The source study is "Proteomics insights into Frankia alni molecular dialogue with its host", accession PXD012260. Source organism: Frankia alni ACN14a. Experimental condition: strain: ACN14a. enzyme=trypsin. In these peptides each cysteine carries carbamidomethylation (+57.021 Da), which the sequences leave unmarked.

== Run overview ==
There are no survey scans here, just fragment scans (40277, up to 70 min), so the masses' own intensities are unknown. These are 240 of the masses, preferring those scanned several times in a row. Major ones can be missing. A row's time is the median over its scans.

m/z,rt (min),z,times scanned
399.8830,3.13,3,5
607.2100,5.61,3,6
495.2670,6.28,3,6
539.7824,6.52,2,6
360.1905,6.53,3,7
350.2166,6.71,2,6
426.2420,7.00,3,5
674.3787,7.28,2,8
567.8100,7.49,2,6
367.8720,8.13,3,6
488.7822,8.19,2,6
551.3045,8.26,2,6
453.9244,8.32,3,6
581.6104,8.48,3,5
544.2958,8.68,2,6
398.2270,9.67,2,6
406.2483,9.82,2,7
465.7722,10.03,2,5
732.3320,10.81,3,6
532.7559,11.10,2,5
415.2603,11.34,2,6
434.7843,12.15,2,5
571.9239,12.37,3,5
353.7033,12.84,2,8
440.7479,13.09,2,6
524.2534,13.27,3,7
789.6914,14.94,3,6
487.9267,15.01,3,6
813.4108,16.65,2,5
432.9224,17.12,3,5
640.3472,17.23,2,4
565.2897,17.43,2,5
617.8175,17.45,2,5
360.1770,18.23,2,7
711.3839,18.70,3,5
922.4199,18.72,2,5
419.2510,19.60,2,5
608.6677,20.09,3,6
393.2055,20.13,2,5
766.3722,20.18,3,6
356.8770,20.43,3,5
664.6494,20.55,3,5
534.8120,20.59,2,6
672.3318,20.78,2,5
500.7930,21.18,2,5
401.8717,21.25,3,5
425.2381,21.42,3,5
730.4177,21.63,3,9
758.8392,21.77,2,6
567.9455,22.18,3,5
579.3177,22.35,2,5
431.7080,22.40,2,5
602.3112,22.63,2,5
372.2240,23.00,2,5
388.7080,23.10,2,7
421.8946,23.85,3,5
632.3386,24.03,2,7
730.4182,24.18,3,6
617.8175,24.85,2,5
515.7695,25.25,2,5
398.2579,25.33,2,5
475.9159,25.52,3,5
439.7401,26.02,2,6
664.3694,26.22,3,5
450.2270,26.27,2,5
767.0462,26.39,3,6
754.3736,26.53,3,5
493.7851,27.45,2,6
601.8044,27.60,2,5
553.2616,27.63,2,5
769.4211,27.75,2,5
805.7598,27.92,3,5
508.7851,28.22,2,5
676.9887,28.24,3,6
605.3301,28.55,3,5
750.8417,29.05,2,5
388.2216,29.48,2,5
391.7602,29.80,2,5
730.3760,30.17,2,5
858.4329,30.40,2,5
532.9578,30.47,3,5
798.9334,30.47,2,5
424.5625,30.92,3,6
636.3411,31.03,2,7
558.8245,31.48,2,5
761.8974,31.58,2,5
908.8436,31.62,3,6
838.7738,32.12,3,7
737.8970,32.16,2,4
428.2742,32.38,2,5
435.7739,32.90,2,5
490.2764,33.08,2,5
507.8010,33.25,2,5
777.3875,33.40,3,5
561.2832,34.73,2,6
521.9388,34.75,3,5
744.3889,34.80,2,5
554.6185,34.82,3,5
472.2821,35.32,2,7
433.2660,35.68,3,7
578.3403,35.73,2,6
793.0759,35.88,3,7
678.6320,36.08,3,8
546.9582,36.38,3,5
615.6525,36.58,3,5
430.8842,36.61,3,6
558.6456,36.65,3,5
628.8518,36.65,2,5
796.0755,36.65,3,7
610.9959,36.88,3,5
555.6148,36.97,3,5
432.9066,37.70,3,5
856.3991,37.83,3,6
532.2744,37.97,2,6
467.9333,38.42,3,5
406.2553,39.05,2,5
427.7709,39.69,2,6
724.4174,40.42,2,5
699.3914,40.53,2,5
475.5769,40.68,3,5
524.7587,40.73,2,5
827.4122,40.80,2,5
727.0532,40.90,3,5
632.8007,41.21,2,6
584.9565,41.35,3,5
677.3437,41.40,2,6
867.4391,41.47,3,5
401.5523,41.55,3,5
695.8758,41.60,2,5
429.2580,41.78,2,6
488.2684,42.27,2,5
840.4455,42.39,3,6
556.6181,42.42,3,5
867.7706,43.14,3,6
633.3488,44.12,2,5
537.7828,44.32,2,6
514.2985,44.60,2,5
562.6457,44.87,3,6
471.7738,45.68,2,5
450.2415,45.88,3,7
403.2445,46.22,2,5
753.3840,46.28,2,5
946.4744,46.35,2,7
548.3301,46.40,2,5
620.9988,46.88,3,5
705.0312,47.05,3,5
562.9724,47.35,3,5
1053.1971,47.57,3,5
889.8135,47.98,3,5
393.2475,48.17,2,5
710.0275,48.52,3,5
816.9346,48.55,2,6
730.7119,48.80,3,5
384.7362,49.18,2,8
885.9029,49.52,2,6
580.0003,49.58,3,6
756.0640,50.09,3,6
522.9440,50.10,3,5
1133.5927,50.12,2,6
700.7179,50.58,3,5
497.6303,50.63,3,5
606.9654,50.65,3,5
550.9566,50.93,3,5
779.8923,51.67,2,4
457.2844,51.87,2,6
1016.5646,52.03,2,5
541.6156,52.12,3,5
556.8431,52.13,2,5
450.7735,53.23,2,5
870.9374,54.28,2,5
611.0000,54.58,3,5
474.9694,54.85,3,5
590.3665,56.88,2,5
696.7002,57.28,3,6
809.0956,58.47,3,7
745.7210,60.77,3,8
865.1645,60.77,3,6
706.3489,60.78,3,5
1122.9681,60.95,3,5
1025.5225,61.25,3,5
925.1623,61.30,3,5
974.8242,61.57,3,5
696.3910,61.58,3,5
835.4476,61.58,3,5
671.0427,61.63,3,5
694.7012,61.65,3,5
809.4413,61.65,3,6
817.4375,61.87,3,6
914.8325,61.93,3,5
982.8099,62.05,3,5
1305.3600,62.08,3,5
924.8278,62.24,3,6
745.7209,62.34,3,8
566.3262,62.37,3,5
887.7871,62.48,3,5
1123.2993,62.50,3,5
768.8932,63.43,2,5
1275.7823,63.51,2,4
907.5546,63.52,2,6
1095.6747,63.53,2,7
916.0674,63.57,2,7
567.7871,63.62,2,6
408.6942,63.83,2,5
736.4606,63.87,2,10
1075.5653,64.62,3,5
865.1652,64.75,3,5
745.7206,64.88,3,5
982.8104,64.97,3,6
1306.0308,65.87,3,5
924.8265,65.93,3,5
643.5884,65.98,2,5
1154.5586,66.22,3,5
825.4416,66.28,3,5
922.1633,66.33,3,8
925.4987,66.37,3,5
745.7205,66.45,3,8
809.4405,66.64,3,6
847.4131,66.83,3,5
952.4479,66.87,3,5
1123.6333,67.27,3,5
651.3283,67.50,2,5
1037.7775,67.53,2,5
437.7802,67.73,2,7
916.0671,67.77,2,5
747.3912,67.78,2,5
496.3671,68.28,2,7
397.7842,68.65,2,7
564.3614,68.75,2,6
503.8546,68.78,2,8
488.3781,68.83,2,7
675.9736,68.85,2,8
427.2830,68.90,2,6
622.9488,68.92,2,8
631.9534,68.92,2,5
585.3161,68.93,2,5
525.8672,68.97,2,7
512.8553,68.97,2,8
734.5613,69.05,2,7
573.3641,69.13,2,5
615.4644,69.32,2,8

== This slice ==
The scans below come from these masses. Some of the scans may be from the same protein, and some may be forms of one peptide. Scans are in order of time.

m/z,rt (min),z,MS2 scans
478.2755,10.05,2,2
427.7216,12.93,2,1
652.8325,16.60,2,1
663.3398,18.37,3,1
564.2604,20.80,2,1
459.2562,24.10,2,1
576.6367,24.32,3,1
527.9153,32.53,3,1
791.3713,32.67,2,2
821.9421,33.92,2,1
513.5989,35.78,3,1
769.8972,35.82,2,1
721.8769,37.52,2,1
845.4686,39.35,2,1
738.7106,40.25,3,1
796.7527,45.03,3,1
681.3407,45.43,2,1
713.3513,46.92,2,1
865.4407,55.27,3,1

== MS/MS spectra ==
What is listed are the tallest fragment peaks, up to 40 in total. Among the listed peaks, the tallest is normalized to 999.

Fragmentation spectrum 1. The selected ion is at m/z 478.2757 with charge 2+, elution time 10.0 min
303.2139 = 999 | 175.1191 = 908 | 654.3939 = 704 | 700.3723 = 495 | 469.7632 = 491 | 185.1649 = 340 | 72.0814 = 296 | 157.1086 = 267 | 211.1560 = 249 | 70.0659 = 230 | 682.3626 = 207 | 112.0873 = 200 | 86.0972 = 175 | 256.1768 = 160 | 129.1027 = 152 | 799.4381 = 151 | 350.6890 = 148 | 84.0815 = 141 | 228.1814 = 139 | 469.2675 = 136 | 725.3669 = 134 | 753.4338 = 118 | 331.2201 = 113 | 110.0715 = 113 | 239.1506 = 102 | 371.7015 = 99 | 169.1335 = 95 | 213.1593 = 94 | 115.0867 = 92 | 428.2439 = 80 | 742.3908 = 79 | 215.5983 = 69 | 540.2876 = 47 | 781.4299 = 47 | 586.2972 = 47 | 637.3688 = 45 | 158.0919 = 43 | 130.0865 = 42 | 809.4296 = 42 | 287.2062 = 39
Putative IDs:
#1 RVPGASNVR, 99%
Protein: Uncharacterized protein (FRAAL6510, Q0RBQ1)
Matched peaks:
303.2139 = 999 none | 175.1191 = 908 y1 | 654.3939 = 704 none | 700.3723 = 495 y7 | 469.7632 = 491 precursor-NH3^2 | 185.1649 = 340 none | 72.0814 = 296 imm V | 157.1086 = 267 y1-H2O | 211.1560 = 249 none | 70.0659 = 230 imm P | 682.3626 = 207 b7 | 112.0873 = 200 imm R-NH3 | 86.0972 = 175 none | 256.1768 = 160 b2 | 129.1027 = 152 none | 799.4381 = 151 y8 | 350.6890 = 148 y7^2 | 84.0815 = 141 none | 228.1814 = 139 a2 | 469.2675 = 136 precursor-H2O^2 | 725.3669 = 134 none | 753.4338 = 118 a8 | 331.2201 = 113 none | 110.0715 = 113 none | 239.1506 = 102 b2-NH3 | 371.7015 = 99 none | 169.1335 = 95 none | 213.1593 = 94 none | 115.0867 = 92 none | 428.2439 = 80 none | 742.3908 = 79 none | 215.5983 = 69 none | 540.2876 = 47 none | 781.4299 = 47 b8 | 586.2972 = 47 y6-NH3 | 637.3688 = 45 none | 158.0919 = 43 y1-NH3 | 130.0865 = 42 none | 809.4296 = 42 none | 287.2062 = 39 none

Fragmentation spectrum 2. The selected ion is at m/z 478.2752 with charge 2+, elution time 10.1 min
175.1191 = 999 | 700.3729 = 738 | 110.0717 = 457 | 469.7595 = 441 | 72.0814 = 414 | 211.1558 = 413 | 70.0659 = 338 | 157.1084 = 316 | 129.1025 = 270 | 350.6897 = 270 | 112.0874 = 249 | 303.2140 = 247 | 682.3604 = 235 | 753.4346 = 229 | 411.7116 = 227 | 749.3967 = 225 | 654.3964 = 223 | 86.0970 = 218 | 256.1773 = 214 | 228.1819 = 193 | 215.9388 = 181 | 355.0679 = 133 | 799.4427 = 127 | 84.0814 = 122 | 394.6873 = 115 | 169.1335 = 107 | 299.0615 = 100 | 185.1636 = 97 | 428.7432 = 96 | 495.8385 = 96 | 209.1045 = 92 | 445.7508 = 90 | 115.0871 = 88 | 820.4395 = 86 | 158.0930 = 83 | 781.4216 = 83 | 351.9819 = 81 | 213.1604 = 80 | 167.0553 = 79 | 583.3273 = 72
The same precursor as scan 1 and at about the same time. Recurring here: scan 1's b2, b7, b8, y1, y7, y7^2 and y8.
Putative IDs:
#1 RVPGASNVR, 99%
Protein: Uncharacterized protein (FRAAL6510, Q0RBQ1)
Matched peaks:
175.1191 = 999 y1 | 700.3729 = 738 y7 | 110.0717 = 457 none | 469.7595 = 441 precursor-NH3^2 | 72.0814 = 414 imm V | 211.1558 = 413 none | 70.0659 = 338 imm P | 157.1084 = 316 y1-H2O | 129.1025 = 270 none | 350.6897 = 270 y7^2 | 112.0874 = 249 imm R-NH3 | 303.2140 = 247 none | 682.3604 = 235 b7 | 753.4346 = 229 a8 | 411.7116 = 227 none | 749.3967 = 225 none | 654.3964 = 223 none | 86.0970 = 218 none | 256.1773 = 214 b2 | 228.1819 = 193 a2 | 215.9388 = 181 none | 355.0679 = 133 none | 799.4427 = 127 y8 | 84.0814 = 122 none | 394.6873 = 115 none | 169.1335 = 107 none | 299.0615 = 100 none | 185.1636 = 97 none | 428.7432 = 96 none | 495.8385 = 96 none | 209.1045 = 92 none | 445.7508 = 90 none | 115.0871 = 88 none | 820.4395 = 86 none | 158.0930 = 83 y1-NH3 | 781.4216 = 83 b8 | 351.9819 = 81 none | 213.1604 = 80 none | 167.0553 = 79 none | 583.3273 = 72 none

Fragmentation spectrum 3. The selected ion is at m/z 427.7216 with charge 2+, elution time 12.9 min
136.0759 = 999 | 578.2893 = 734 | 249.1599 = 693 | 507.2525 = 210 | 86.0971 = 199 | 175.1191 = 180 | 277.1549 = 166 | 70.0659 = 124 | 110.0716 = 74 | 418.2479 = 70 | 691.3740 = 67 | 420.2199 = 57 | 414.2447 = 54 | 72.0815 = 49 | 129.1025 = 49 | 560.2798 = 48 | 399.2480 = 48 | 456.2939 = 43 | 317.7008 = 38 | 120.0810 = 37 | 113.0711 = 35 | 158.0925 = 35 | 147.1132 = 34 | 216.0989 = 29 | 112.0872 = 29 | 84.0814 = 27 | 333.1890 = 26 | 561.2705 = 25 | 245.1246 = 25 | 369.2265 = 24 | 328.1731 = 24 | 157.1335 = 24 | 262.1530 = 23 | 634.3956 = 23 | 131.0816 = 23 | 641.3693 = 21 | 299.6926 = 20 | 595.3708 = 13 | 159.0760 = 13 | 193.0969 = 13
Putative IDs:
#1 YLASSASR, 99%
Protein: Uncharacterized protein (FRAAL6510, Q0RBQ1)
Matched peaks:
136.0759 = 999 imm Y | 578.2893 = 734 y6 | 249.1599 = 693 a2 | 507.2525 = 210 y5 | 86.0971 = 199 imm L/I | 175.1191 = 180 y1 | 277.1549 = 166 b2 | 70.0659 = 124 none | 110.0716 = 74 none | 418.2479 = 70 none | 691.3740 = 67 y7 | 420.2199 = 57 y4 | 414.2447 = 54 none | 72.0815 = 49 none | 129.1025 = 49 none | 560.2798 = 48 y6-H2O | 399.2480 = 48 none | 456.2939 = 43 none | 317.7008 = 38 none | 120.0810 = 37 none | 113.0711 = 35 none | 158.0925 = 35 y1-NH3 | 147.1132 = 34 none | 216.0989 = 29 none | 112.0872 = 29 imm R-NH3 | 84.0814 = 27 none | 333.1890 = 26 y3 | 561.2705 = 25 none | 245.1246 = 25 y2-NH3 | 369.2265 = 24 none | 328.1731 = 24 none | 157.1335 = 24 none | 262.1530 = 23 y2 | 634.3956 = 23 none | 131.0816 = 23 int AS-CO | 641.3693 = 21 none | 299.6926 = 20 none | 595.3708 = 13 none | 159.0760 = 13 int AS | 193.0969 = 13 none

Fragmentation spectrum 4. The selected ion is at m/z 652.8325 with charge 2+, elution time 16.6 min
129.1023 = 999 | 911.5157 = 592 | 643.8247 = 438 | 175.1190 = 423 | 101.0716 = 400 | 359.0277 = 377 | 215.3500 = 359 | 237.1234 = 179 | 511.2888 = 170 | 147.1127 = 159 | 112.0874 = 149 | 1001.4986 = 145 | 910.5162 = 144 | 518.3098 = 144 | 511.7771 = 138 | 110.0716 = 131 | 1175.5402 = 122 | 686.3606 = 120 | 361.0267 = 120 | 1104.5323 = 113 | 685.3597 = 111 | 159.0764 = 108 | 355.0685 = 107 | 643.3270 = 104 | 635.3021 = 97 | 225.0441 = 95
Putative IDs: unknown

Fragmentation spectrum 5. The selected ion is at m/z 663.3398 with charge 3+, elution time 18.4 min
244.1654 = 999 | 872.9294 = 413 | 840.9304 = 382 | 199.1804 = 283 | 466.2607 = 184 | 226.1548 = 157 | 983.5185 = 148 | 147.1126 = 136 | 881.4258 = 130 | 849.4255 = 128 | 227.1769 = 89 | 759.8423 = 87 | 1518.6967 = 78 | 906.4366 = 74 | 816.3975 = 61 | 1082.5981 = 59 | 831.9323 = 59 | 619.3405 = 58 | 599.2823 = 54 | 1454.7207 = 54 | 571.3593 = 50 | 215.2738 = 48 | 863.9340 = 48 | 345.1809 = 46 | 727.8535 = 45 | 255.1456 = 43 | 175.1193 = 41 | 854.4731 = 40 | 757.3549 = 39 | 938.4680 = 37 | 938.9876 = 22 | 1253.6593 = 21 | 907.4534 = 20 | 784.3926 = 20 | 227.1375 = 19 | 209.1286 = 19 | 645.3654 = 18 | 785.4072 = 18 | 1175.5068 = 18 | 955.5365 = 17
Putative IDs:
#1 LLTSRPGEEVGGGM(ox)KTDPK, 99%
Protein: Uncharacterized protein (FRAAL6510, Q0RBQ1)
Matched peaks:
244.1654 = 999 y2 | 872.9294 = 413 b17^2 | 840.9304 = 382 none | 199.1804 = 283 a2 | 466.2607 = 184 none | 226.1548 = 157 y2-H2O | 983.5185 = 148 b9 | 147.1126 = 136 y1 | 881.4258 = 130 y17^2 | 849.4255 = 128 y8 | 227.1769 = 89 b2 | 759.8423 = 87 none | 1518.6967 = 78 none | 906.4366 = 74 y9 | 816.3975 = 61 none | 1082.5981 = 59 b10 | 831.9323 = 59 none | 619.3405 = 58 none | 599.2823 = 54 none | 1454.7207 = 54 none | 571.3593 = 50 b5 | 215.2738 = 48 none | 863.9340 = 48 b17-H2O^2 | 345.1809 = 46 none | 727.8535 = 45 none | 255.1456 = 43 none | 175.1193 = 41 none | 854.4731 = 40 b8 | 757.3549 = 39 none | 938.4680 = 37 none | 938.9876 = 22 none | 1253.6593 = 21 b13 | 907.4534 = 20 none | 784.3926 = 20 none | 227.1375 = 19 y2-NH3 | 209.1286 = 19 none | 645.3654 = 18 none | 785.4072 = 18 none | 1175.5068 = 18 none | 955.5365 = 17 none

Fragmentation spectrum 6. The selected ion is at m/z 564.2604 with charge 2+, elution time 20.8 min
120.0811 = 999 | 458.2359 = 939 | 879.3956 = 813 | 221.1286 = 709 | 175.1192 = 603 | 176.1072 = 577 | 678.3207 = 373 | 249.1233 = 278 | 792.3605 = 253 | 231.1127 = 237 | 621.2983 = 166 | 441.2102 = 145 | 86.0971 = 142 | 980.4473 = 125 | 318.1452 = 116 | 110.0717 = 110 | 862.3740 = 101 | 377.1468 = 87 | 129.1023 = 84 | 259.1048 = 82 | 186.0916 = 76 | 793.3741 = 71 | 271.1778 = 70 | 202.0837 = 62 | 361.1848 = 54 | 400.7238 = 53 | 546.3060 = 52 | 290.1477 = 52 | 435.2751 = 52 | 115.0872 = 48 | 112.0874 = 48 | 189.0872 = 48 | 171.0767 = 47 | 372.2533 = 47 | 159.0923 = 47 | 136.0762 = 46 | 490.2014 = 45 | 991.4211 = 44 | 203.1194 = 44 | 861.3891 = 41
Putative IDs:
#1 FTSNGYPADR, 99%
Protein: Uncharacterized protein (FRAAL6510, Q0RBQ1)
Matched peaks:
120.0811 = 999 imm F | 458.2359 = 939 y4 | 879.3956 = 813 y8 | 221.1286 = 709 a2 | 175.1192 = 603 y1 | 176.1072 = 577 none | 678.3207 = 373 y6 | 249.1233 = 278 b2 | 792.3605 = 253 y7 | 231.1127 = 237 b2-H2O | 621.2983 = 166 y5 | 441.2102 = 145 y4-NH3 | 86.0971 = 142 none | 980.4473 = 125 y9 | 318.1452 = 116 b3-H2O | 110.0717 = 110 none | 862.3740 = 101 y8-NH3 | 377.1468 = 87 none | 129.1023 = 84 none | 259.1048 = 82 int SNG | 186.0916 = 76 none | 793.3741 = 71 none | 271.1778 = 70 none | 202.0837 = 62 int SN | 361.1848 = 54 y3 | 400.7238 = 53 none | 546.3060 = 52 none | 290.1477 = 52 y2 | 435.2751 = 52 none | 115.0872 = 48 none | 112.0874 = 48 imm R-NH3 | 189.0872 = 48 int TS | 171.0767 = 47 int TS-H2O | 372.2533 = 47 none | 159.0923 = 47 none | 136.0762 = 46 imm Y | 490.2014 = 45 none | 991.4211 = 44 none | 203.1194 = 44 none | 861.3891 = 41 y8-H2O

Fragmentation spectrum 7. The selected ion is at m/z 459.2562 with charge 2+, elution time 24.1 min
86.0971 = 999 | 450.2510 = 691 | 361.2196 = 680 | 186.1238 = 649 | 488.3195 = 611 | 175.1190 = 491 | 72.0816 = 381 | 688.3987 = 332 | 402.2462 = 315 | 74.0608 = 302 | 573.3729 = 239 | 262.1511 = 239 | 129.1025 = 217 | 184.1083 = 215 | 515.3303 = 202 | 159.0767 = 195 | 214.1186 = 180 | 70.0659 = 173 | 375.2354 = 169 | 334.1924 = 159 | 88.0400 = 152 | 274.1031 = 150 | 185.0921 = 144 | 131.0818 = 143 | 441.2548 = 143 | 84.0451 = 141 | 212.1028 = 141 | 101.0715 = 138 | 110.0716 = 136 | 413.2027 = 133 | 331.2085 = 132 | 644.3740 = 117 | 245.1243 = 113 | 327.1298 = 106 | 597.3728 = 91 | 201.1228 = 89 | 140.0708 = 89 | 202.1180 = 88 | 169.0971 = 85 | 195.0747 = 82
Putative IDs:
#1 QTDLVVSR, 99%
Protein: Uncharacterized protein (FRAAL6510, Q0RBQ1)
Matched peaks:
86.0971 = 999 imm L/I | 450.2510 = 691 precursor-H2O^2 | 361.2196 = 680 y3 | 186.1238 = 649 none | 488.3195 = 611 none | 175.1190 = 491 y1 | 72.0816 = 381 imm V | 688.3987 = 332 y6 | 402.2462 = 315 none | 74.0608 = 302 imm T | 573.3729 = 239 y5 | 262.1511 = 239 y2 | 129.1025 = 217 none | 184.1083 = 215 none | 515.3303 = 202 none | 159.0767 = 195 none | 214.1186 = 180 none | 70.0659 = 173 none | 375.2354 = 169 none | 334.1924 = 159 none | 88.0400 = 152 imm D | 274.1031 = 150 none | 185.0921 = 144 none | 131.0818 = 143 none | 441.2548 = 143 none | 84.0451 = 141 imm Q-NH3 | 212.1028 = 141 b2-H2O | 101.0715 = 138 a1 | 110.0716 = 136 none | 413.2027 = 133 none | 331.2085 = 132 none | 644.3740 = 117 none | 245.1243 = 113 y2-NH3 | 327.1298 = 106 b3-H2O | 597.3728 = 91 none | 201.1228 = 89 none | 140.0708 = 89 none | 202.1180 = 88 a2 | 169.0971 = 85 none | 195.0747 = 82 none
Probable co-eluting peptide: TGDELAGVR (2+, m/z 459.24): b2 159.0767, b3 274.1031, y3 331.2085, y4 402.2462, y5 515.3303, y6 644.3740

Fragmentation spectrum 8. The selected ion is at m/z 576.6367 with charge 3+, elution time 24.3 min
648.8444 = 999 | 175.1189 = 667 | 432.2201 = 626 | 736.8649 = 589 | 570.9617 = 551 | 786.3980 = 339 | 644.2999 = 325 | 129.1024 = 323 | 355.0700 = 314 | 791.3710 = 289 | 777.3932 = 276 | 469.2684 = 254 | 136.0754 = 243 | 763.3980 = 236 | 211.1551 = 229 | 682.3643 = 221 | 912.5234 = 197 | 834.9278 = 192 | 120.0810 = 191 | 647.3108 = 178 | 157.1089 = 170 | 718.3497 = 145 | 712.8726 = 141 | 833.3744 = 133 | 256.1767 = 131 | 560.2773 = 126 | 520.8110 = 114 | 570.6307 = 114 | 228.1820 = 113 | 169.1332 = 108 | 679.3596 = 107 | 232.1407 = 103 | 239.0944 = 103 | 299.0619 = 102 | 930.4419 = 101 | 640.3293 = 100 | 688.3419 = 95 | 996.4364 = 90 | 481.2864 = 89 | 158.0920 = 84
Relative to scan 1, this peptide measures about 772.35 Da heavier. Shared peaks include scan 1's b2, b7 and y1. Shifted by that mass, divided by the ion's charge: scan 1's y7^2 to 736.8649 (y13^2 here).
Putative IDs:
#1 RVPGASNVRFPDQER, 99%
Protein: Uncharacterized protein (FRAAL6510, Q0RBQ1)
Matched peaks:
648.8444 = 999 b12^2 | 175.1189 = 667 y1 | 432.2201 = 626 y3 | 736.8649 = 589 y13^2 | 570.9617 = 551 precursor-NH3^3 | 786.3980 = 339 y14^2 | 644.2999 = 325 y5 | 129.1024 = 323 none | 355.0700 = 314 none | 791.3710 = 289 y6 | 777.3932 = 276 b14^2 | 469.2684 = 254 b9^2 | 136.0754 = 243 none | 763.3980 = 236 none | 211.1551 = 229 none | 682.3643 = 221 b7 | 912.5234 = 197 none | 834.9278 = 192 none | 120.0810 = 191 b2-NH3^2 | 647.3108 = 178 none | 157.1089 = 170 y1-H2O | 718.3497 = 145 none | 712.8726 = 141 b13^2 | 833.3744 = 133 none | 256.1767 = 131 b2 | 560.2773 = 126 none | 520.8110 = 114 none | 570.6307 = 114 precursor-H2O^3 | 228.1820 = 113 a2 | 169.1332 = 108 none | 679.3596 = 107 none | 232.1407 = 103 b5-H2O^2 | 239.0944 = 103 none | 299.0619 = 102 none | 930.4419 = 101 y7-NH3 | 640.3293 = 100 b12-NH3^2 | 688.3419 = 95 y12^2 | 996.4364 = 90 none | 481.2864 = 89 b5 | 158.0920 = 84 y1-NH3

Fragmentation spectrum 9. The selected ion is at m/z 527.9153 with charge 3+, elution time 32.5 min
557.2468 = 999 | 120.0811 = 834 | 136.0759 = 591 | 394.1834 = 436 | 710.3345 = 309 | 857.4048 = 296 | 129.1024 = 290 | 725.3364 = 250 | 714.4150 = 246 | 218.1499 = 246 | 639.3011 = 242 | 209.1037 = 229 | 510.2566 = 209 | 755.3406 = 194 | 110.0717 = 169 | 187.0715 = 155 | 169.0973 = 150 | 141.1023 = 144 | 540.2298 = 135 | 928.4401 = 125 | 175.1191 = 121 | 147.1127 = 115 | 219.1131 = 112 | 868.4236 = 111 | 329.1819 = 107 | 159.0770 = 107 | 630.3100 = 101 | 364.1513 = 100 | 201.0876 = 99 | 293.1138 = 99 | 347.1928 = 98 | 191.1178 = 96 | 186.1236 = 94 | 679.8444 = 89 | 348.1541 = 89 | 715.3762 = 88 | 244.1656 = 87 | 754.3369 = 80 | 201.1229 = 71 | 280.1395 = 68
Putative IDs:
#1 HAANYPAFAEYEAK, 99%
Protein: Uncharacterized protein (FRAAL1295, Q0RR66)
Matched peaks:
557.2468 = 999 b5 | 120.0811 = 834 imm F | 136.0759 = 591 imm Y | 394.1834 = 436 b4 | 710.3345 = 309 y6 | 857.4048 = 296 y7 | 129.1024 = 290 y1-H2O | 725.3364 = 250 b7 | 714.4150 = 246 none | 218.1499 = 246 y2 | 639.3011 = 242 y5 | 209.1037 = 229 b2 | 510.2566 = 209 y4 | 755.3406 = 194 none | 110.0717 = 169 imm H | 187.0715 = 155 none | 169.0973 = 150 int PA | 141.1023 = 144 int PA-CO | 540.2298 = 135 none | 928.4401 = 125 y8 | 175.1191 = 121 none | 147.1127 = 115 y1 | 219.1131 = 112 int AF | 868.4236 = 111 none | 329.1819 = 107 y3-H2O | 159.0770 = 107 none | 630.3100 = 101 none | 364.1513 = 100 int AEY | 201.0876 = 99 int AE | 293.1138 = 99 int EY | 347.1928 = 98 y3 | 191.1178 = 96 int AF-CO | 186.1236 = 94 none | 679.8444 = 89 none | 348.1541 = 89 int FAE | 715.3762 = 88 none | 244.1656 = 87 none | 754.3369 = 80 none | 201.1229 = 71 y2-NH3 | 280.1395 = 68 b3

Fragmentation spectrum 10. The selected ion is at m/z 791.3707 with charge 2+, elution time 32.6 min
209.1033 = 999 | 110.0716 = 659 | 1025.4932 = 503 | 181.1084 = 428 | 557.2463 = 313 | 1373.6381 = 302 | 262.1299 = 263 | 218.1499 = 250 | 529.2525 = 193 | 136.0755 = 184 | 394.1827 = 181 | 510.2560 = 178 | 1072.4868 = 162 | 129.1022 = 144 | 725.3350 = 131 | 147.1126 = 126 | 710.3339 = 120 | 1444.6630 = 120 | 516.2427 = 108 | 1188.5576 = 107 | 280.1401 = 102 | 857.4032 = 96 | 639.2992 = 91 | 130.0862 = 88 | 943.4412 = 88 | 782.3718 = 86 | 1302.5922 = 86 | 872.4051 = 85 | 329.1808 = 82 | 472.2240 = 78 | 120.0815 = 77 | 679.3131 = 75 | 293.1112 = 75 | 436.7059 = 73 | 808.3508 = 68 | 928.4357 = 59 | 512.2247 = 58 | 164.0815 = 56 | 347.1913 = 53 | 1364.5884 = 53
Same neutral mass as scan 9, in a different charge state and at about the same time. Shared peaks include scan 9's y1, y2, y3, y4, y5, y6, y7 and y8.
Putative IDs:
#1 HAANYPAFAEYEAK, 99%
Protein: Uncharacterized protein (FRAAL1295, Q0RR66)
Matched peaks:
209.1033 = 999 b2 | 110.0716 = 659 imm H | 1025.4932 = 503 y9 | 181.1084 = 428 a2 | 557.2463 = 313 b5 | 1373.6381 = 302 y12 | 262.1299 = 263 b3-H2O | 218.1499 = 250 y2 | 529.2525 = 193 a5 | 136.0755 = 184 imm Y | 394.1827 = 181 b4 | 510.2560 = 178 y4 | 1072.4868 = 162 b10 | 129.1022 = 144 y1-H2O | 725.3350 = 131 b7 | 147.1126 = 126 y1 | 710.3339 = 120 y6 | 1444.6630 = 120 y13 | 516.2427 = 108 int PAFAE | 1188.5576 = 107 y10 | 280.1401 = 102 b3 | 857.4032 = 96 y7 | 639.2992 = 91 y5 | 130.0862 = 88 y1-NH3 | 943.4412 = 88 b9 | 782.3718 = 86 precursor-H2O^2 | 1302.5922 = 86 y11 | 872.4051 = 85 b8 | 329.1808 = 82 y3-H2O | 472.2240 = 78 b9^2 | 120.0815 = 77 imm F | 679.3131 = 75 none | 293.1112 = 75 int EY | 436.7059 = 73 b8^2 | 808.3508 = 68 none | 928.4357 = 59 y8 | 512.2247 = 58 none | 164.0815 = 56 none | 347.1913 = 53 y3 | 1364.5884 = 53 b12

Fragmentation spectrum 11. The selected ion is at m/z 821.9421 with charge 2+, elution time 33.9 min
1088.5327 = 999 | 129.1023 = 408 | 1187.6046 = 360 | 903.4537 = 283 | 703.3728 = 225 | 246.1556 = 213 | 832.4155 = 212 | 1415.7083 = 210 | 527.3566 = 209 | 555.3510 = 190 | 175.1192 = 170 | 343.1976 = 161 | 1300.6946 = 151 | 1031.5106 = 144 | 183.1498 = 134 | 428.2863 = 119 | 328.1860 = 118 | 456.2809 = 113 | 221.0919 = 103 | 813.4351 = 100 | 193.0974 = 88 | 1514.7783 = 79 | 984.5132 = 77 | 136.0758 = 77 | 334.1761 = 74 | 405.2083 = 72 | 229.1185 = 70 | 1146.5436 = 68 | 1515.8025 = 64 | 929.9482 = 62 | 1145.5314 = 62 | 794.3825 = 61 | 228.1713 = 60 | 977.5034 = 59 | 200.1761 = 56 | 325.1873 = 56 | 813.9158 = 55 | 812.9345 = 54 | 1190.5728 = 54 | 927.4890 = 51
Putative IDs:
#1 KVDLVGQAEGAGITER, 99%
Protein: Uncharacterized protein (FRAAL6510, Q0RBQ1)
Matched peaks:
1088.5327 = 999 y11 | 129.1023 = 408 none | 1187.6046 = 360 y12 | 903.4537 = 283 y9 | 703.3728 = 225 y7 | 246.1556 = 213 none | 832.4155 = 212 y8 | 1415.7083 = 210 y14 | 527.3566 = 209 a5 | 555.3510 = 190 b5 | 175.1192 = 170 y1 | 343.1976 = 161 b3 | 1300.6946 = 151 y13 | 1031.5106 = 144 y10 | 183.1498 = 134 none | 428.2863 = 119 a4 | 328.1860 = 118 int VDL | 456.2809 = 113 b4 | 221.0919 = 103 none | 813.4351 = 100 precursor-NH3^2 | 193.0974 = 88 none | 1514.7783 = 79 y15 | 984.5132 = 77 none | 136.0758 = 77 none | 334.1761 = 74 none | 405.2083 = 72 y3 | 229.1185 = 70 int DL | 1146.5436 = 68 none | 1515.8025 = 64 none | 929.9482 = 62 none | 1145.5314 = 62 none | 794.3825 = 61 none | 228.1713 = 60 b2 | 977.5034 = 59 none | 200.1761 = 56 a2 | 325.1873 = 56 b3-H2O | 813.9158 = 55 none | 812.9345 = 54 precursor-H2O^2 | 1190.5728 = 54 none | 927.4890 = 51 none

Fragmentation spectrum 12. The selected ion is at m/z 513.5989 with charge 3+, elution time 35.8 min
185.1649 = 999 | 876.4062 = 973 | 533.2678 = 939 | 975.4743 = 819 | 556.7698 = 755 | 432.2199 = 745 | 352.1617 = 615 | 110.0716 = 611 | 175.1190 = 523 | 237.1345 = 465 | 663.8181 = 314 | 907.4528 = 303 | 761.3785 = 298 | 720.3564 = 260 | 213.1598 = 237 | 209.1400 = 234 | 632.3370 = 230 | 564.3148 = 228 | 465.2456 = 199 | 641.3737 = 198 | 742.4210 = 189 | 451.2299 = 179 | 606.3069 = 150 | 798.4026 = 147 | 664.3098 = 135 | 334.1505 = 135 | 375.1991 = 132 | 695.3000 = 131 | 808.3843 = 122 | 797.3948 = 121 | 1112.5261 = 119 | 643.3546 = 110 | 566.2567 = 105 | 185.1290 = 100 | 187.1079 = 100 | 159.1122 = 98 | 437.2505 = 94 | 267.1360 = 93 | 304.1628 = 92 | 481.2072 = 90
Putative IDs:
#1 VLDVHVDEVTGAER, 99%
Protein: Uncharacterized protein (FRAAL1295, Q0RR66)
Matched peaks:
185.1649 = 999 a2 | 876.4062 = 973 y8 | 533.2678 = 939 y5 | 975.4743 = 819 y9 | 556.7698 = 755 y10^2 | 432.2199 = 745 y4 | 352.1617 = 615 int DVH | 110.0716 = 611 imm H | 175.1190 = 523 y1 | 237.1345 = 465 int VH | 663.8181 = 314 y12^2 | 907.4528 = 303 b8 | 761.3785 = 298 y7 | 720.3564 = 260 y13^2 | 213.1598 = 237 b2 | 209.1400 = 234 int VH-CO | 632.3370 = 230 y6 | 564.3148 = 228 b5 | 465.2456 = 199 int LDVH | 641.3737 = 198 none | 742.4210 = 189 none | 451.2299 = 179 int DVHV | 606.3069 = 150 y11^2 | 798.4026 = 147 none | 664.3098 = 135 none | 334.1505 = 135 none | 375.1991 = 132 y3 | 695.3000 = 131 none | 808.3843 = 122 none | 797.3948 = 121 none | 1112.5261 = 119 y10 | 643.3546 = 110 none | 566.2567 = 105 none | 185.1290 = 100 none | 187.1079 = 100 none | 159.1122 = 98 none | 437.2505 = 94 none | 267.1360 = 93 y5^2 | 304.1628 = 92 y2 | 481.2072 = 90 int HVDE

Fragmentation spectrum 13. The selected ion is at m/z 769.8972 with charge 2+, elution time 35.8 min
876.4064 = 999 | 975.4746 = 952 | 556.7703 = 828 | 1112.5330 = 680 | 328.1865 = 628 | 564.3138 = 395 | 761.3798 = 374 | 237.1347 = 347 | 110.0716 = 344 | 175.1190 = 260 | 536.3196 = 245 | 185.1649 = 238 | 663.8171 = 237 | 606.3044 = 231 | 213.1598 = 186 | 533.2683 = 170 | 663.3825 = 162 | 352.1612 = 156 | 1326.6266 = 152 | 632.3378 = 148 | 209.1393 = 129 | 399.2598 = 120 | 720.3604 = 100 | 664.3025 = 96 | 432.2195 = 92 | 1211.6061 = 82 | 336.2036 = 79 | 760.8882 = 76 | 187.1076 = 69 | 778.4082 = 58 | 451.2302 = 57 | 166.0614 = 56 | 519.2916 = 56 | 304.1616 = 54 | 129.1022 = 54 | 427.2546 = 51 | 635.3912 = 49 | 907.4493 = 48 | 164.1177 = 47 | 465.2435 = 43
Same neutral mass as scan 12, in a different charge state and at about the same time. Recurring here: that scan's y7, y8, y9, y10, y10^2, y11^2, y12^2 and y13^2.
Putative IDs:
#1 VLDVHVDEVTGAER, 99%
Protein: Uncharacterized protein (FRAAL1295, Q0RR66)
Matched peaks:
876.4064 = 999 y8 | 975.4746 = 952 y9 | 556.7703 = 828 y10^2 | 1112.5330 = 680 y10 | 328.1865 = 628 b3 | 564.3138 = 395 b5 | 761.3798 = 374 y7 | 237.1347 = 347 int VH | 110.0716 = 344 imm H | 175.1190 = 260 y1 | 536.3196 = 245 a5 | 185.1649 = 238 a2 | 663.8171 = 237 y12^2 | 606.3044 = 231 y11^2 | 213.1598 = 186 b2 | 533.2683 = 170 y5 | 663.3825 = 162 b6 | 352.1612 = 156 int DVH | 1326.6266 = 152 y12 | 632.3378 = 148 y6 | 209.1393 = 129 int VH-CO | 399.2598 = 120 a4 | 720.3604 = 100 y13^2 | 664.3025 = 96 none | 432.2195 = 92 y4 | 1211.6061 = 82 y11 | 336.2036 = 79 int VHV | 760.8882 = 76 precursor-H2O^2 | 187.1076 = 69 none | 778.4082 = 58 b7 | 451.2302 = 57 int DVHV | 166.0614 = 56 none | 519.2916 = 56 none | 304.1616 = 54 y2 | 129.1022 = 54 none | 427.2546 = 51 b4 | 635.3912 = 49 a6 | 907.4493 = 48 b8 | 164.1177 = 47 none | 465.2435 = 43 int LDVH

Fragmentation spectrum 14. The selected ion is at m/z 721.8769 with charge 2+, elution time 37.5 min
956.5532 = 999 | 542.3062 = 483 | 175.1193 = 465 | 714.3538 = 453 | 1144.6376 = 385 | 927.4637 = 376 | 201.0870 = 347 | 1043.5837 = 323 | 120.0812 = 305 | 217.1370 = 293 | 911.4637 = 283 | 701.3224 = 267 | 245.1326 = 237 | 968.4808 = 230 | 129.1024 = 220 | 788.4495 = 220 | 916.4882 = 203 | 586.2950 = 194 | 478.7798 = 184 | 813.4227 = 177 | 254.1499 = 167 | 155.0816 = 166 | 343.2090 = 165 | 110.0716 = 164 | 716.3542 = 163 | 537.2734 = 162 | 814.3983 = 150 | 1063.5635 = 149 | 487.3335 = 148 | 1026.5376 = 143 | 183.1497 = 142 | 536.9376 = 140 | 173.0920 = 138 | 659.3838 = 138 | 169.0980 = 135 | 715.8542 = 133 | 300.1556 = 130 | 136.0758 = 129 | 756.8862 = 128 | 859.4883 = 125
Putative IDs:
#1 MLATVNVGDGPAAAR, 99%
Protein: Propionyl-CoA carboxylase beta chain (accD, Q0RL03)
Matched peaks:
956.5532 = 999 none | 542.3062 = 483 y6 | 175.1193 = 465 y1 | 714.3538 = 453 y8 | 1144.6376 = 385 none | 927.4637 = 376 y10 | 201.0870 = 347 none | 1043.5837 = 323 none | 120.0812 = 305 none | 217.1370 = 293 a2 | 911.4637 = 283 none | 701.3224 = 267 none | 245.1326 = 237 b2 | 968.4808 = 230 none | 129.1024 = 220 none | 788.4495 = 220 none | 916.4882 = 203 none | 586.2950 = 194 none | 478.7798 = 184 none | 813.4227 = 177 y9 | 254.1499 = 167 none | 155.0816 = 166 none | 343.2090 = 165 none | 110.0716 = 164 none | 716.3542 = 163 none | 537.2734 = 162 none | 814.3983 = 150 none | 1063.5635 = 149 none | 487.3335 = 148 none | 1026.5376 = 143 y11 | 183.1497 = 142 none | 536.9376 = 140 none | 173.0920 = 138 none | 659.3838 = 138 none | 169.0980 = 135 none | 715.8542 = 133 none | 300.1556 = 130 none | 136.0758 = 129 none | 756.8862 = 128 none | 859.4883 = 125 none
Probable co-eluting peptide: EAVTSPAGTTVAALR (2+, m/z 722.39): b2 201.0870, b3 300.1556, b9 814.3983, y10 956.5532, y11 1043.5837, y12 1144.6376

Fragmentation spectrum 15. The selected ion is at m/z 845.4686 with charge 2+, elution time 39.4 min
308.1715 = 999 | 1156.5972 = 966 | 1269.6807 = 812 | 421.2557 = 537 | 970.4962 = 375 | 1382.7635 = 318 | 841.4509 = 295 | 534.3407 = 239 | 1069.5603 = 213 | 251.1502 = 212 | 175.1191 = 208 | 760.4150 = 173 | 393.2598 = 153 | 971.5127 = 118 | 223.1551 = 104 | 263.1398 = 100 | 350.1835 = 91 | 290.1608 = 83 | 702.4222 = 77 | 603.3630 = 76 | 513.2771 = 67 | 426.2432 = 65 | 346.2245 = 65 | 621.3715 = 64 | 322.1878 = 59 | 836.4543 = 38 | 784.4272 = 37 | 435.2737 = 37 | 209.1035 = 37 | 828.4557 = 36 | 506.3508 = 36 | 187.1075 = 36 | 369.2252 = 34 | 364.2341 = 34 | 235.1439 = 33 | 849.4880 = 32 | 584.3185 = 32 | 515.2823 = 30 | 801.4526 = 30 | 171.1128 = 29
Putative IDs:
#1 VAHLISVEGSLASGPPR, 99%
Protein: Uncharacterized protein (FRAAL6510, Q0RBQ1)
Matched peaks:
308.1715 = 999 b3 | 1156.5972 = 966 y12 | 1269.6807 = 812 y13 | 421.2557 = 537 b4 | 970.4962 = 375 y10 | 1382.7635 = 318 y14 | 841.4509 = 295 y9 | 534.3407 = 239 b5 | 1069.5603 = 213 y11 | 251.1502 = 212 int HL | 175.1191 = 208 y1 | 760.4150 = 173 y15^2 | 393.2598 = 153 a4 | 971.5127 = 118 none | 223.1551 = 104 int HL-CO | 263.1398 = 100 none | 350.1835 = 91 none | 290.1608 = 83 b3-H2O | 702.4222 = 77 none | 603.3630 = 76 b6-H2O | 513.2771 = 67 y5 | 426.2432 = 65 y4 | 346.2245 = 65 none | 621.3715 = 64 b6 | 322.1878 = 59 int AHL | 836.4543 = 38 precursor-H2O^2 | 784.4272 = 37 y8 | 435.2737 = 37 int AHLI | 209.1035 = 37 int AH | 828.4557 = 36 none | 506.3508 = 36 none | 187.1075 = 36 int SV | 369.2252 = 34 y3 | 364.2341 = 34 int HLI | 235.1439 = 33 none | 849.4880 = 32 b8 | 584.3185 = 32 y6 | 515.2823 = 30 none | 801.4526 = 30 none | 171.1128 = 29 b2

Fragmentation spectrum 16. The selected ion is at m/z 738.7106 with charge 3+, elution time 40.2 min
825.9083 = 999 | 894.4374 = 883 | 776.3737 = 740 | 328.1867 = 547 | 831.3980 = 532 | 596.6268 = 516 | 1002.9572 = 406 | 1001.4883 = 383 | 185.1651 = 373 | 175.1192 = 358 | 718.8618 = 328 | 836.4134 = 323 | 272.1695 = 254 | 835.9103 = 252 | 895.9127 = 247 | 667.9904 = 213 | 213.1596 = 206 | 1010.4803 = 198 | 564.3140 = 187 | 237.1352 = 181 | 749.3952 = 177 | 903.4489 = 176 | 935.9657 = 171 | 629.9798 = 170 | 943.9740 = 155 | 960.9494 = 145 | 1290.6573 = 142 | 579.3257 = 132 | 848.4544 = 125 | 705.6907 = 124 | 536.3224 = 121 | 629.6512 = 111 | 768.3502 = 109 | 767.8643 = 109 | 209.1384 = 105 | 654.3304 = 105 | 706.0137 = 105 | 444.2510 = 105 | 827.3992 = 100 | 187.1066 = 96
Compared with scan 13, the neutral mass is about 675.33 Da heavier. The peaks in common include scan 13's b2, b3, b5 and y1. Shifted by that mass, divided by the ion's charge: that scan's y10^2 to 894.4374 (y16^2 here), y11^2 to 943.9740 (y17^2 here), y12^2 to 1001.4883 (y18^2 here).
Putative IDs:
#1 VLDVHVDEVTGAERDAVYAR, 99%
Protein: Uncharacterized protein (FRAAL1295, Q0RR66)
Matched peaks:
825.9083 = 999 y15^2 | 894.4374 = 883 y16^2 | 776.3737 = 740 y14^2 | 328.1867 = 547 b3 | 831.3980 = 532 none | 596.6268 = 516 none | 1002.9572 = 406 none | 1001.4883 = 383 y18^2 | 185.1651 = 373 a2 | 175.1192 = 358 y1 | 718.8618 = 328 y13^2 | 836.4134 = 323 none | 272.1695 = 254 none | 835.9103 = 252 none | 895.9127 = 247 none | 667.9904 = 213 y18^3 | 213.1596 = 206 b2 | 1010.4803 = 198 none | 564.3140 = 187 b5 | 237.1352 = 181 int VH | 749.3952 = 177 none | 903.4489 = 176 b17^2 | 935.9657 = 171 none | 629.9798 = 170 y17^3 13C | 943.9740 = 155 y17^2 | 960.9494 = 145 none | 1290.6573 = 142 none | 579.3257 = 132 y5 | 848.4544 = 125 none | 705.6907 = 124 y19^3 | 536.3224 = 121 a5 | 629.6512 = 111 y17^3 | 768.3502 = 109 none | 767.8643 = 109 y14-NH3^2 | 209.1384 = 105 int VH-CO | 654.3304 = 105 none | 706.0137 = 105 none | 444.2510 = 105 none | 827.3992 = 100 none | 187.1066 = 96 none

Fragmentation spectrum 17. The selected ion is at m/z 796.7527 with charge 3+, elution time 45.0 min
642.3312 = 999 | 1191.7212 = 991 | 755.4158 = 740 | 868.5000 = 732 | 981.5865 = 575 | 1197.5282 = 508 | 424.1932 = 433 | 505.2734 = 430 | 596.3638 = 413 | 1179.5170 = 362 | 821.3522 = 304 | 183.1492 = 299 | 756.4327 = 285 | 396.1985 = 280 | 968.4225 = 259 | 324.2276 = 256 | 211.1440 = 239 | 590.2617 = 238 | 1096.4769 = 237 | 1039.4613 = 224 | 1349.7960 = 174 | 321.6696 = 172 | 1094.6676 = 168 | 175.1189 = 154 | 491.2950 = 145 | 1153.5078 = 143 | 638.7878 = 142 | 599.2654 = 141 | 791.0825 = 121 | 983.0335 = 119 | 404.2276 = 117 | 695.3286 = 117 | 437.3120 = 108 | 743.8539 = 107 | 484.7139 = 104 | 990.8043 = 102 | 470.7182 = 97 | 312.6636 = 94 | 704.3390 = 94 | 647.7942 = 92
Putative IDs:
#1 ATGGHPDGQFAGTPILLLHTTGAR, 99%
Protein: Uncharacterized protein (FRAAL1295, Q0RR66)
Matched peaks:
642.3312 = 999 y6 | 1191.7212 = 991 y11 | 755.4158 = 740 y7 | 868.5000 = 732 y8 | 981.5865 = 575 y9 | 1197.5282 = 508 b13 | 424.1932 = 433 b5 | 505.2734 = 430 y5 | 596.3638 = 413 y11^2 | 1179.5170 = 362 b13-H2O | 821.3522 = 304 b9 | 183.1492 = 299 int PI-CO | 756.4327 = 285 none | 396.1985 = 280 a5 | 968.4225 = 259 b10 | 324.2276 = 256 int PIL | 211.1440 = 239 int PI | 590.2617 = 238 b13-H2O^2 | 1096.4769 = 237 b12 | 1039.4613 = 224 b11 | 1349.7960 = 174 y13 | 321.6696 = 172 y6^2 | 1094.6676 = 168 y10 | 175.1189 = 154 y1 | 491.2950 = 145 y9^2 | 1153.5078 = 143 none | 638.7878 = 142 b14-H2O^2 | 599.2654 = 141 b13^2 | 791.0825 = 121 precursor-NH3^3 | 983.0335 = 119 y19^2 | 404.2276 = 117 y4 | 695.3286 = 117 b15-H2O^2 | 437.3120 = 108 int PILL | 743.8539 = 107 none | 484.7139 = 104 b10^2 | 990.8043 = 102 none | 470.7182 = 97 none | 312.6636 = 94 y6-H2O^2 | 704.3390 = 94 b15^2 | 647.7942 = 92 b14^2

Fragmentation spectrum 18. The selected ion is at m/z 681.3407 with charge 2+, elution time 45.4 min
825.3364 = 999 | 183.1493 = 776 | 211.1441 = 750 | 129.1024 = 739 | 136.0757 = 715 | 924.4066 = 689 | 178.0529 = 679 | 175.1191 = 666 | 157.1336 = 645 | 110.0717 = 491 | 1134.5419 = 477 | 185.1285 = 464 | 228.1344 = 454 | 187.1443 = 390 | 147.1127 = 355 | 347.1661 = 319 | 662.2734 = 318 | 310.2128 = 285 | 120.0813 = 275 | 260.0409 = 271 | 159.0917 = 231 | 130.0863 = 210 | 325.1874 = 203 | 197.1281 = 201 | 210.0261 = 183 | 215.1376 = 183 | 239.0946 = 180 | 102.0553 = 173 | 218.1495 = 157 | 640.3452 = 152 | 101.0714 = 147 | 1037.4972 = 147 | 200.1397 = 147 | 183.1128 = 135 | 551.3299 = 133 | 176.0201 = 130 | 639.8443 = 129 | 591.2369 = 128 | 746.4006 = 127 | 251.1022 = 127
Putative IDs:
#1 INPLVYAEDGDR, 99%
Protein: Uncharacterized protein (FRAAL1295, Q0RR66)
Matched peaks:
825.3364 = 999 y7 | 183.1493 = 776 none | 211.1441 = 750 none | 129.1024 = 739 none | 136.0757 = 715 imm Y | 924.4066 = 689 y8 | 178.0529 = 679 none | 175.1191 = 666 y1 | 157.1336 = 645 none | 110.0717 = 491 none | 1134.5419 = 477 y10 | 185.1285 = 464 none | 228.1344 = 454 b2 | 187.1443 = 390 none | 147.1127 = 355 none | 347.1661 = 319 y3 | 662.2734 = 318 y6 | 310.2128 = 285 int PLV | 120.0813 = 275 none | 260.0409 = 271 none | 159.0917 = 231 none | 130.0863 = 210 none | 325.1874 = 203 b3 | 197.1281 = 201 none | 210.0261 = 183 none | 215.1376 = 183 none | 239.0946 = 180 none | 102.0553 = 173 imm E | 218.1495 = 157 none | 640.3452 = 152 none | 101.0714 = 147 none | 1037.4972 = 147 y9 | 200.1397 = 147 a2 | 183.1128 = 135 none | 551.3299 = 133 none | 176.0201 = 130 none | 639.8443 = 129 none | 591.2369 = 128 y5 | 746.4006 = 127 none | 251.1022 = 127 none

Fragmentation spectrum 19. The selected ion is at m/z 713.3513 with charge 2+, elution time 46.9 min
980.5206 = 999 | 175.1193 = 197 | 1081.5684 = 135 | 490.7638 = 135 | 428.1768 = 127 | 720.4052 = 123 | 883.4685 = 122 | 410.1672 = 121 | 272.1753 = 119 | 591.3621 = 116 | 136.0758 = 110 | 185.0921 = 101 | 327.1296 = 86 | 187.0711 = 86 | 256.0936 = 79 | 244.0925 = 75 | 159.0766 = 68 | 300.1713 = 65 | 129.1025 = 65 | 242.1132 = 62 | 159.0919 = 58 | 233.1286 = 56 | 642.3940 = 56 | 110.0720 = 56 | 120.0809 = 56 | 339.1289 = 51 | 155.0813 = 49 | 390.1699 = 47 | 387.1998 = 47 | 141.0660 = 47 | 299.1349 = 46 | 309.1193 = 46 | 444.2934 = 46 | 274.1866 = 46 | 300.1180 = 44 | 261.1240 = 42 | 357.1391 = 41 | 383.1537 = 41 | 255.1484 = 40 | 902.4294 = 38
Putative IDs:
#1 ADGTTPYEFAVVR, 99%
Protein: Uncharacterized protein (FRAAL6510, Q0RBQ1)
Matched peaks:
980.5206 = 999 y8 | 175.1193 = 197 y1 | 1081.5684 = 135 y9 | 490.7638 = 135 y8^2 | 428.1768 = 127 b5-H2O | 720.4052 = 123 y6 | 883.4685 = 122 y7 | 410.1672 = 121 none | 272.1753 = 119 none | 591.3621 = 116 y5 | 136.0758 = 110 imm Y | 185.0921 = 101 none | 327.1296 = 86 b4-H2O | 187.0711 = 86 b2 | 256.0936 = 79 none | 244.0925 = 75 b3 | 159.0766 = 68 a2 | 300.1713 = 65 none | 129.1025 = 65 none | 242.1132 = 62 none | 159.0919 = 58 none | 233.1286 = 56 int PY-CO | 642.3940 = 56 none | 110.0720 = 56 none | 120.0809 = 56 imm F | 339.1289 = 51 none | 155.0813 = 49 none | 390.1699 = 47 none | 387.1998 = 47 none | 141.0660 = 47 none | 299.1349 = 46 none | 309.1193 = 46 none | 444.2934 = 46 y4 | 274.1866 = 46 y2 | 300.1180 = 44 none | 261.1240 = 42 int PY | 357.1391 = 41 none | 383.1537 = 41 none | 255.1484 = 40 none | 902.4294 = 38 none

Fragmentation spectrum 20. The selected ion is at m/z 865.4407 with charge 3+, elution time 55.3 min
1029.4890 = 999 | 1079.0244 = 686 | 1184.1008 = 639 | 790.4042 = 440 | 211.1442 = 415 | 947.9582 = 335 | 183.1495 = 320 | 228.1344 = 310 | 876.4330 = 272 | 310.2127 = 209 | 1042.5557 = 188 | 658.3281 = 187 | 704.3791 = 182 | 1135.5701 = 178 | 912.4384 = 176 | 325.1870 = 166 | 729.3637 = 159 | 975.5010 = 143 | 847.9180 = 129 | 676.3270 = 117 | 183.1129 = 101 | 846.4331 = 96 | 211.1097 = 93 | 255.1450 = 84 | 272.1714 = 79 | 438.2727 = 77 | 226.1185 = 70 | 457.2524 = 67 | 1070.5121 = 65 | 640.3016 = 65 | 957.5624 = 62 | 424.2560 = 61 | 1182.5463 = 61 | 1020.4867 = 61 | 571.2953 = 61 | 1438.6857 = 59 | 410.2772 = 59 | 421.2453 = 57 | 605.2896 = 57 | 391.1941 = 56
Putative IDs:
#1 INPLVYAEDGDRYLVFASNGGAPR, 99%
Protein: Uncharacterized protein (FRAAL1295, Q0RR66)
Matched peaks:
1029.4890 = 999 y19^2 | 1079.0244 = 686 y20^2 | 1184.1008 = 639 y22^2 | 790.4042 = 440 y15^2 | 211.1442 = 415 int PL | 947.9582 = 335 y18^2 | 183.1495 = 320 int PL-CO | 228.1344 = 310 b2 | 876.4330 = 272 y9 | 310.2127 = 209 int PLV | 1042.5557 = 188 none | 658.3281 = 187 y7 | 704.3791 = 182 y13^2 | 1135.5701 = 178 y21^2 | 912.4384 = 176 y17^2 | 325.1870 = 166 b3 | 729.3637 = 159 y8 | 975.5010 = 143 y10 | 847.9180 = 129 y16^2 | 676.3270 = 117 none | 183.1129 = 101 none | 846.4331 = 96 none | 211.1097 = 93 b2-NH3 | 255.1450 = 84 y2-NH3 | 272.1714 = 79 y2 | 438.2727 = 77 b4 | 226.1185 = 70 int GAP | 457.2524 = 67 y5 | 1070.5121 = 65 y20-NH3^2 | 640.3016 = 65 none | 957.5624 = 62 none | 424.2560 = 61 int NPLV | 1182.5463 = 61 none | 1020.4867 = 61 y19-H2O^2 | 571.2953 = 61 y6 | 1438.6857 = 59 none | 410.2772 = 59 a4 | 421.2453 = 57 b4-NH3 | 605.2896 = 57 none | 391.1941 = 56 none

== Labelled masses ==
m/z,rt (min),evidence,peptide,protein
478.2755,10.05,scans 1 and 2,RVPGASNVR,Uncharacterized protein (Q0RBQ1)
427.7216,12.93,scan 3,YLASSASR,Uncharacterized protein (Q0RBQ1)
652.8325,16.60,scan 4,unlabelled,-
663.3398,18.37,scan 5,LLTSRPGEEVGGGM(ox)KTDPK,Uncharacterized protein (Q0RBQ1)
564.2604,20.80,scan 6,FTSNGYPADR,Uncharacterized protein (Q0RBQ1)
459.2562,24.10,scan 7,QTDLVVSR,Uncharacterized protein (Q0RBQ1)
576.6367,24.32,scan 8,RVPGASNVRFPDQER,Uncharacterized protein (Q0RBQ1)
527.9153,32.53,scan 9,HAANYPAFAEYEAK,Uncharacterized protein (Q0RR66)
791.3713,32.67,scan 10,HAANYPAFAEYEAK,Uncharacterized protein (Q0RR66)
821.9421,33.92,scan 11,KVDLVGQAEGAGITER,Uncharacterized protein (Q0RBQ1)
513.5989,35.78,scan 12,VLDVHVDEVTGAER,Uncharacterized protein (Q0RR66)
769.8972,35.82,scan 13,VLDVHVDEVTGAER,Uncharacterized protein (Q0RR66)
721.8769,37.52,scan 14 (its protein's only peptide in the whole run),MLATVNVGDGPAAAR,accD (rests on one peptide)
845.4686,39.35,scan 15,VAHLISVEGSLASGPPR,Uncharacterized protein (Q0RBQ1)
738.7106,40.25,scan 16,VLDVHVDEVTGAERDAVYAR,Uncharacterized protein (Q0RR66)
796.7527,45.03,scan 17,ATGGHPDGQFAGTPILLLHTTGAR,Uncharacterized protein (Q0RR66)
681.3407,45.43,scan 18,INPLVYAEDGDR,Uncharacterized protein (Q0RR66)
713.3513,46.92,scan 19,ADGTTPYEFAVVR,Uncharacterized protein (Q0RBQ1)
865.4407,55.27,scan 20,INPLVYAEDGDRYLVFASNGGAPR,Uncharacterized protein (Q0RR66)

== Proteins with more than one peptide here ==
- Scans 1, 2, 3, 5, 6, 7, 8, 11, 15 and 19: 9 peptides of Uncharacterized protein (FRAAL6510, Q0RBQ1). These scans cover residues 75-84, 121-144, 148-164, 180-194, 282-294 and 316-342 of its 455 residues.
- Scans 9, 10, 12, 13, 16, 17, 18 and 20: 6 peptides of Uncharacterized protein (FRAAL1295, Q0RR66). These scans cover residues 26-49, 55-78 and 100-133 of its 149 residues.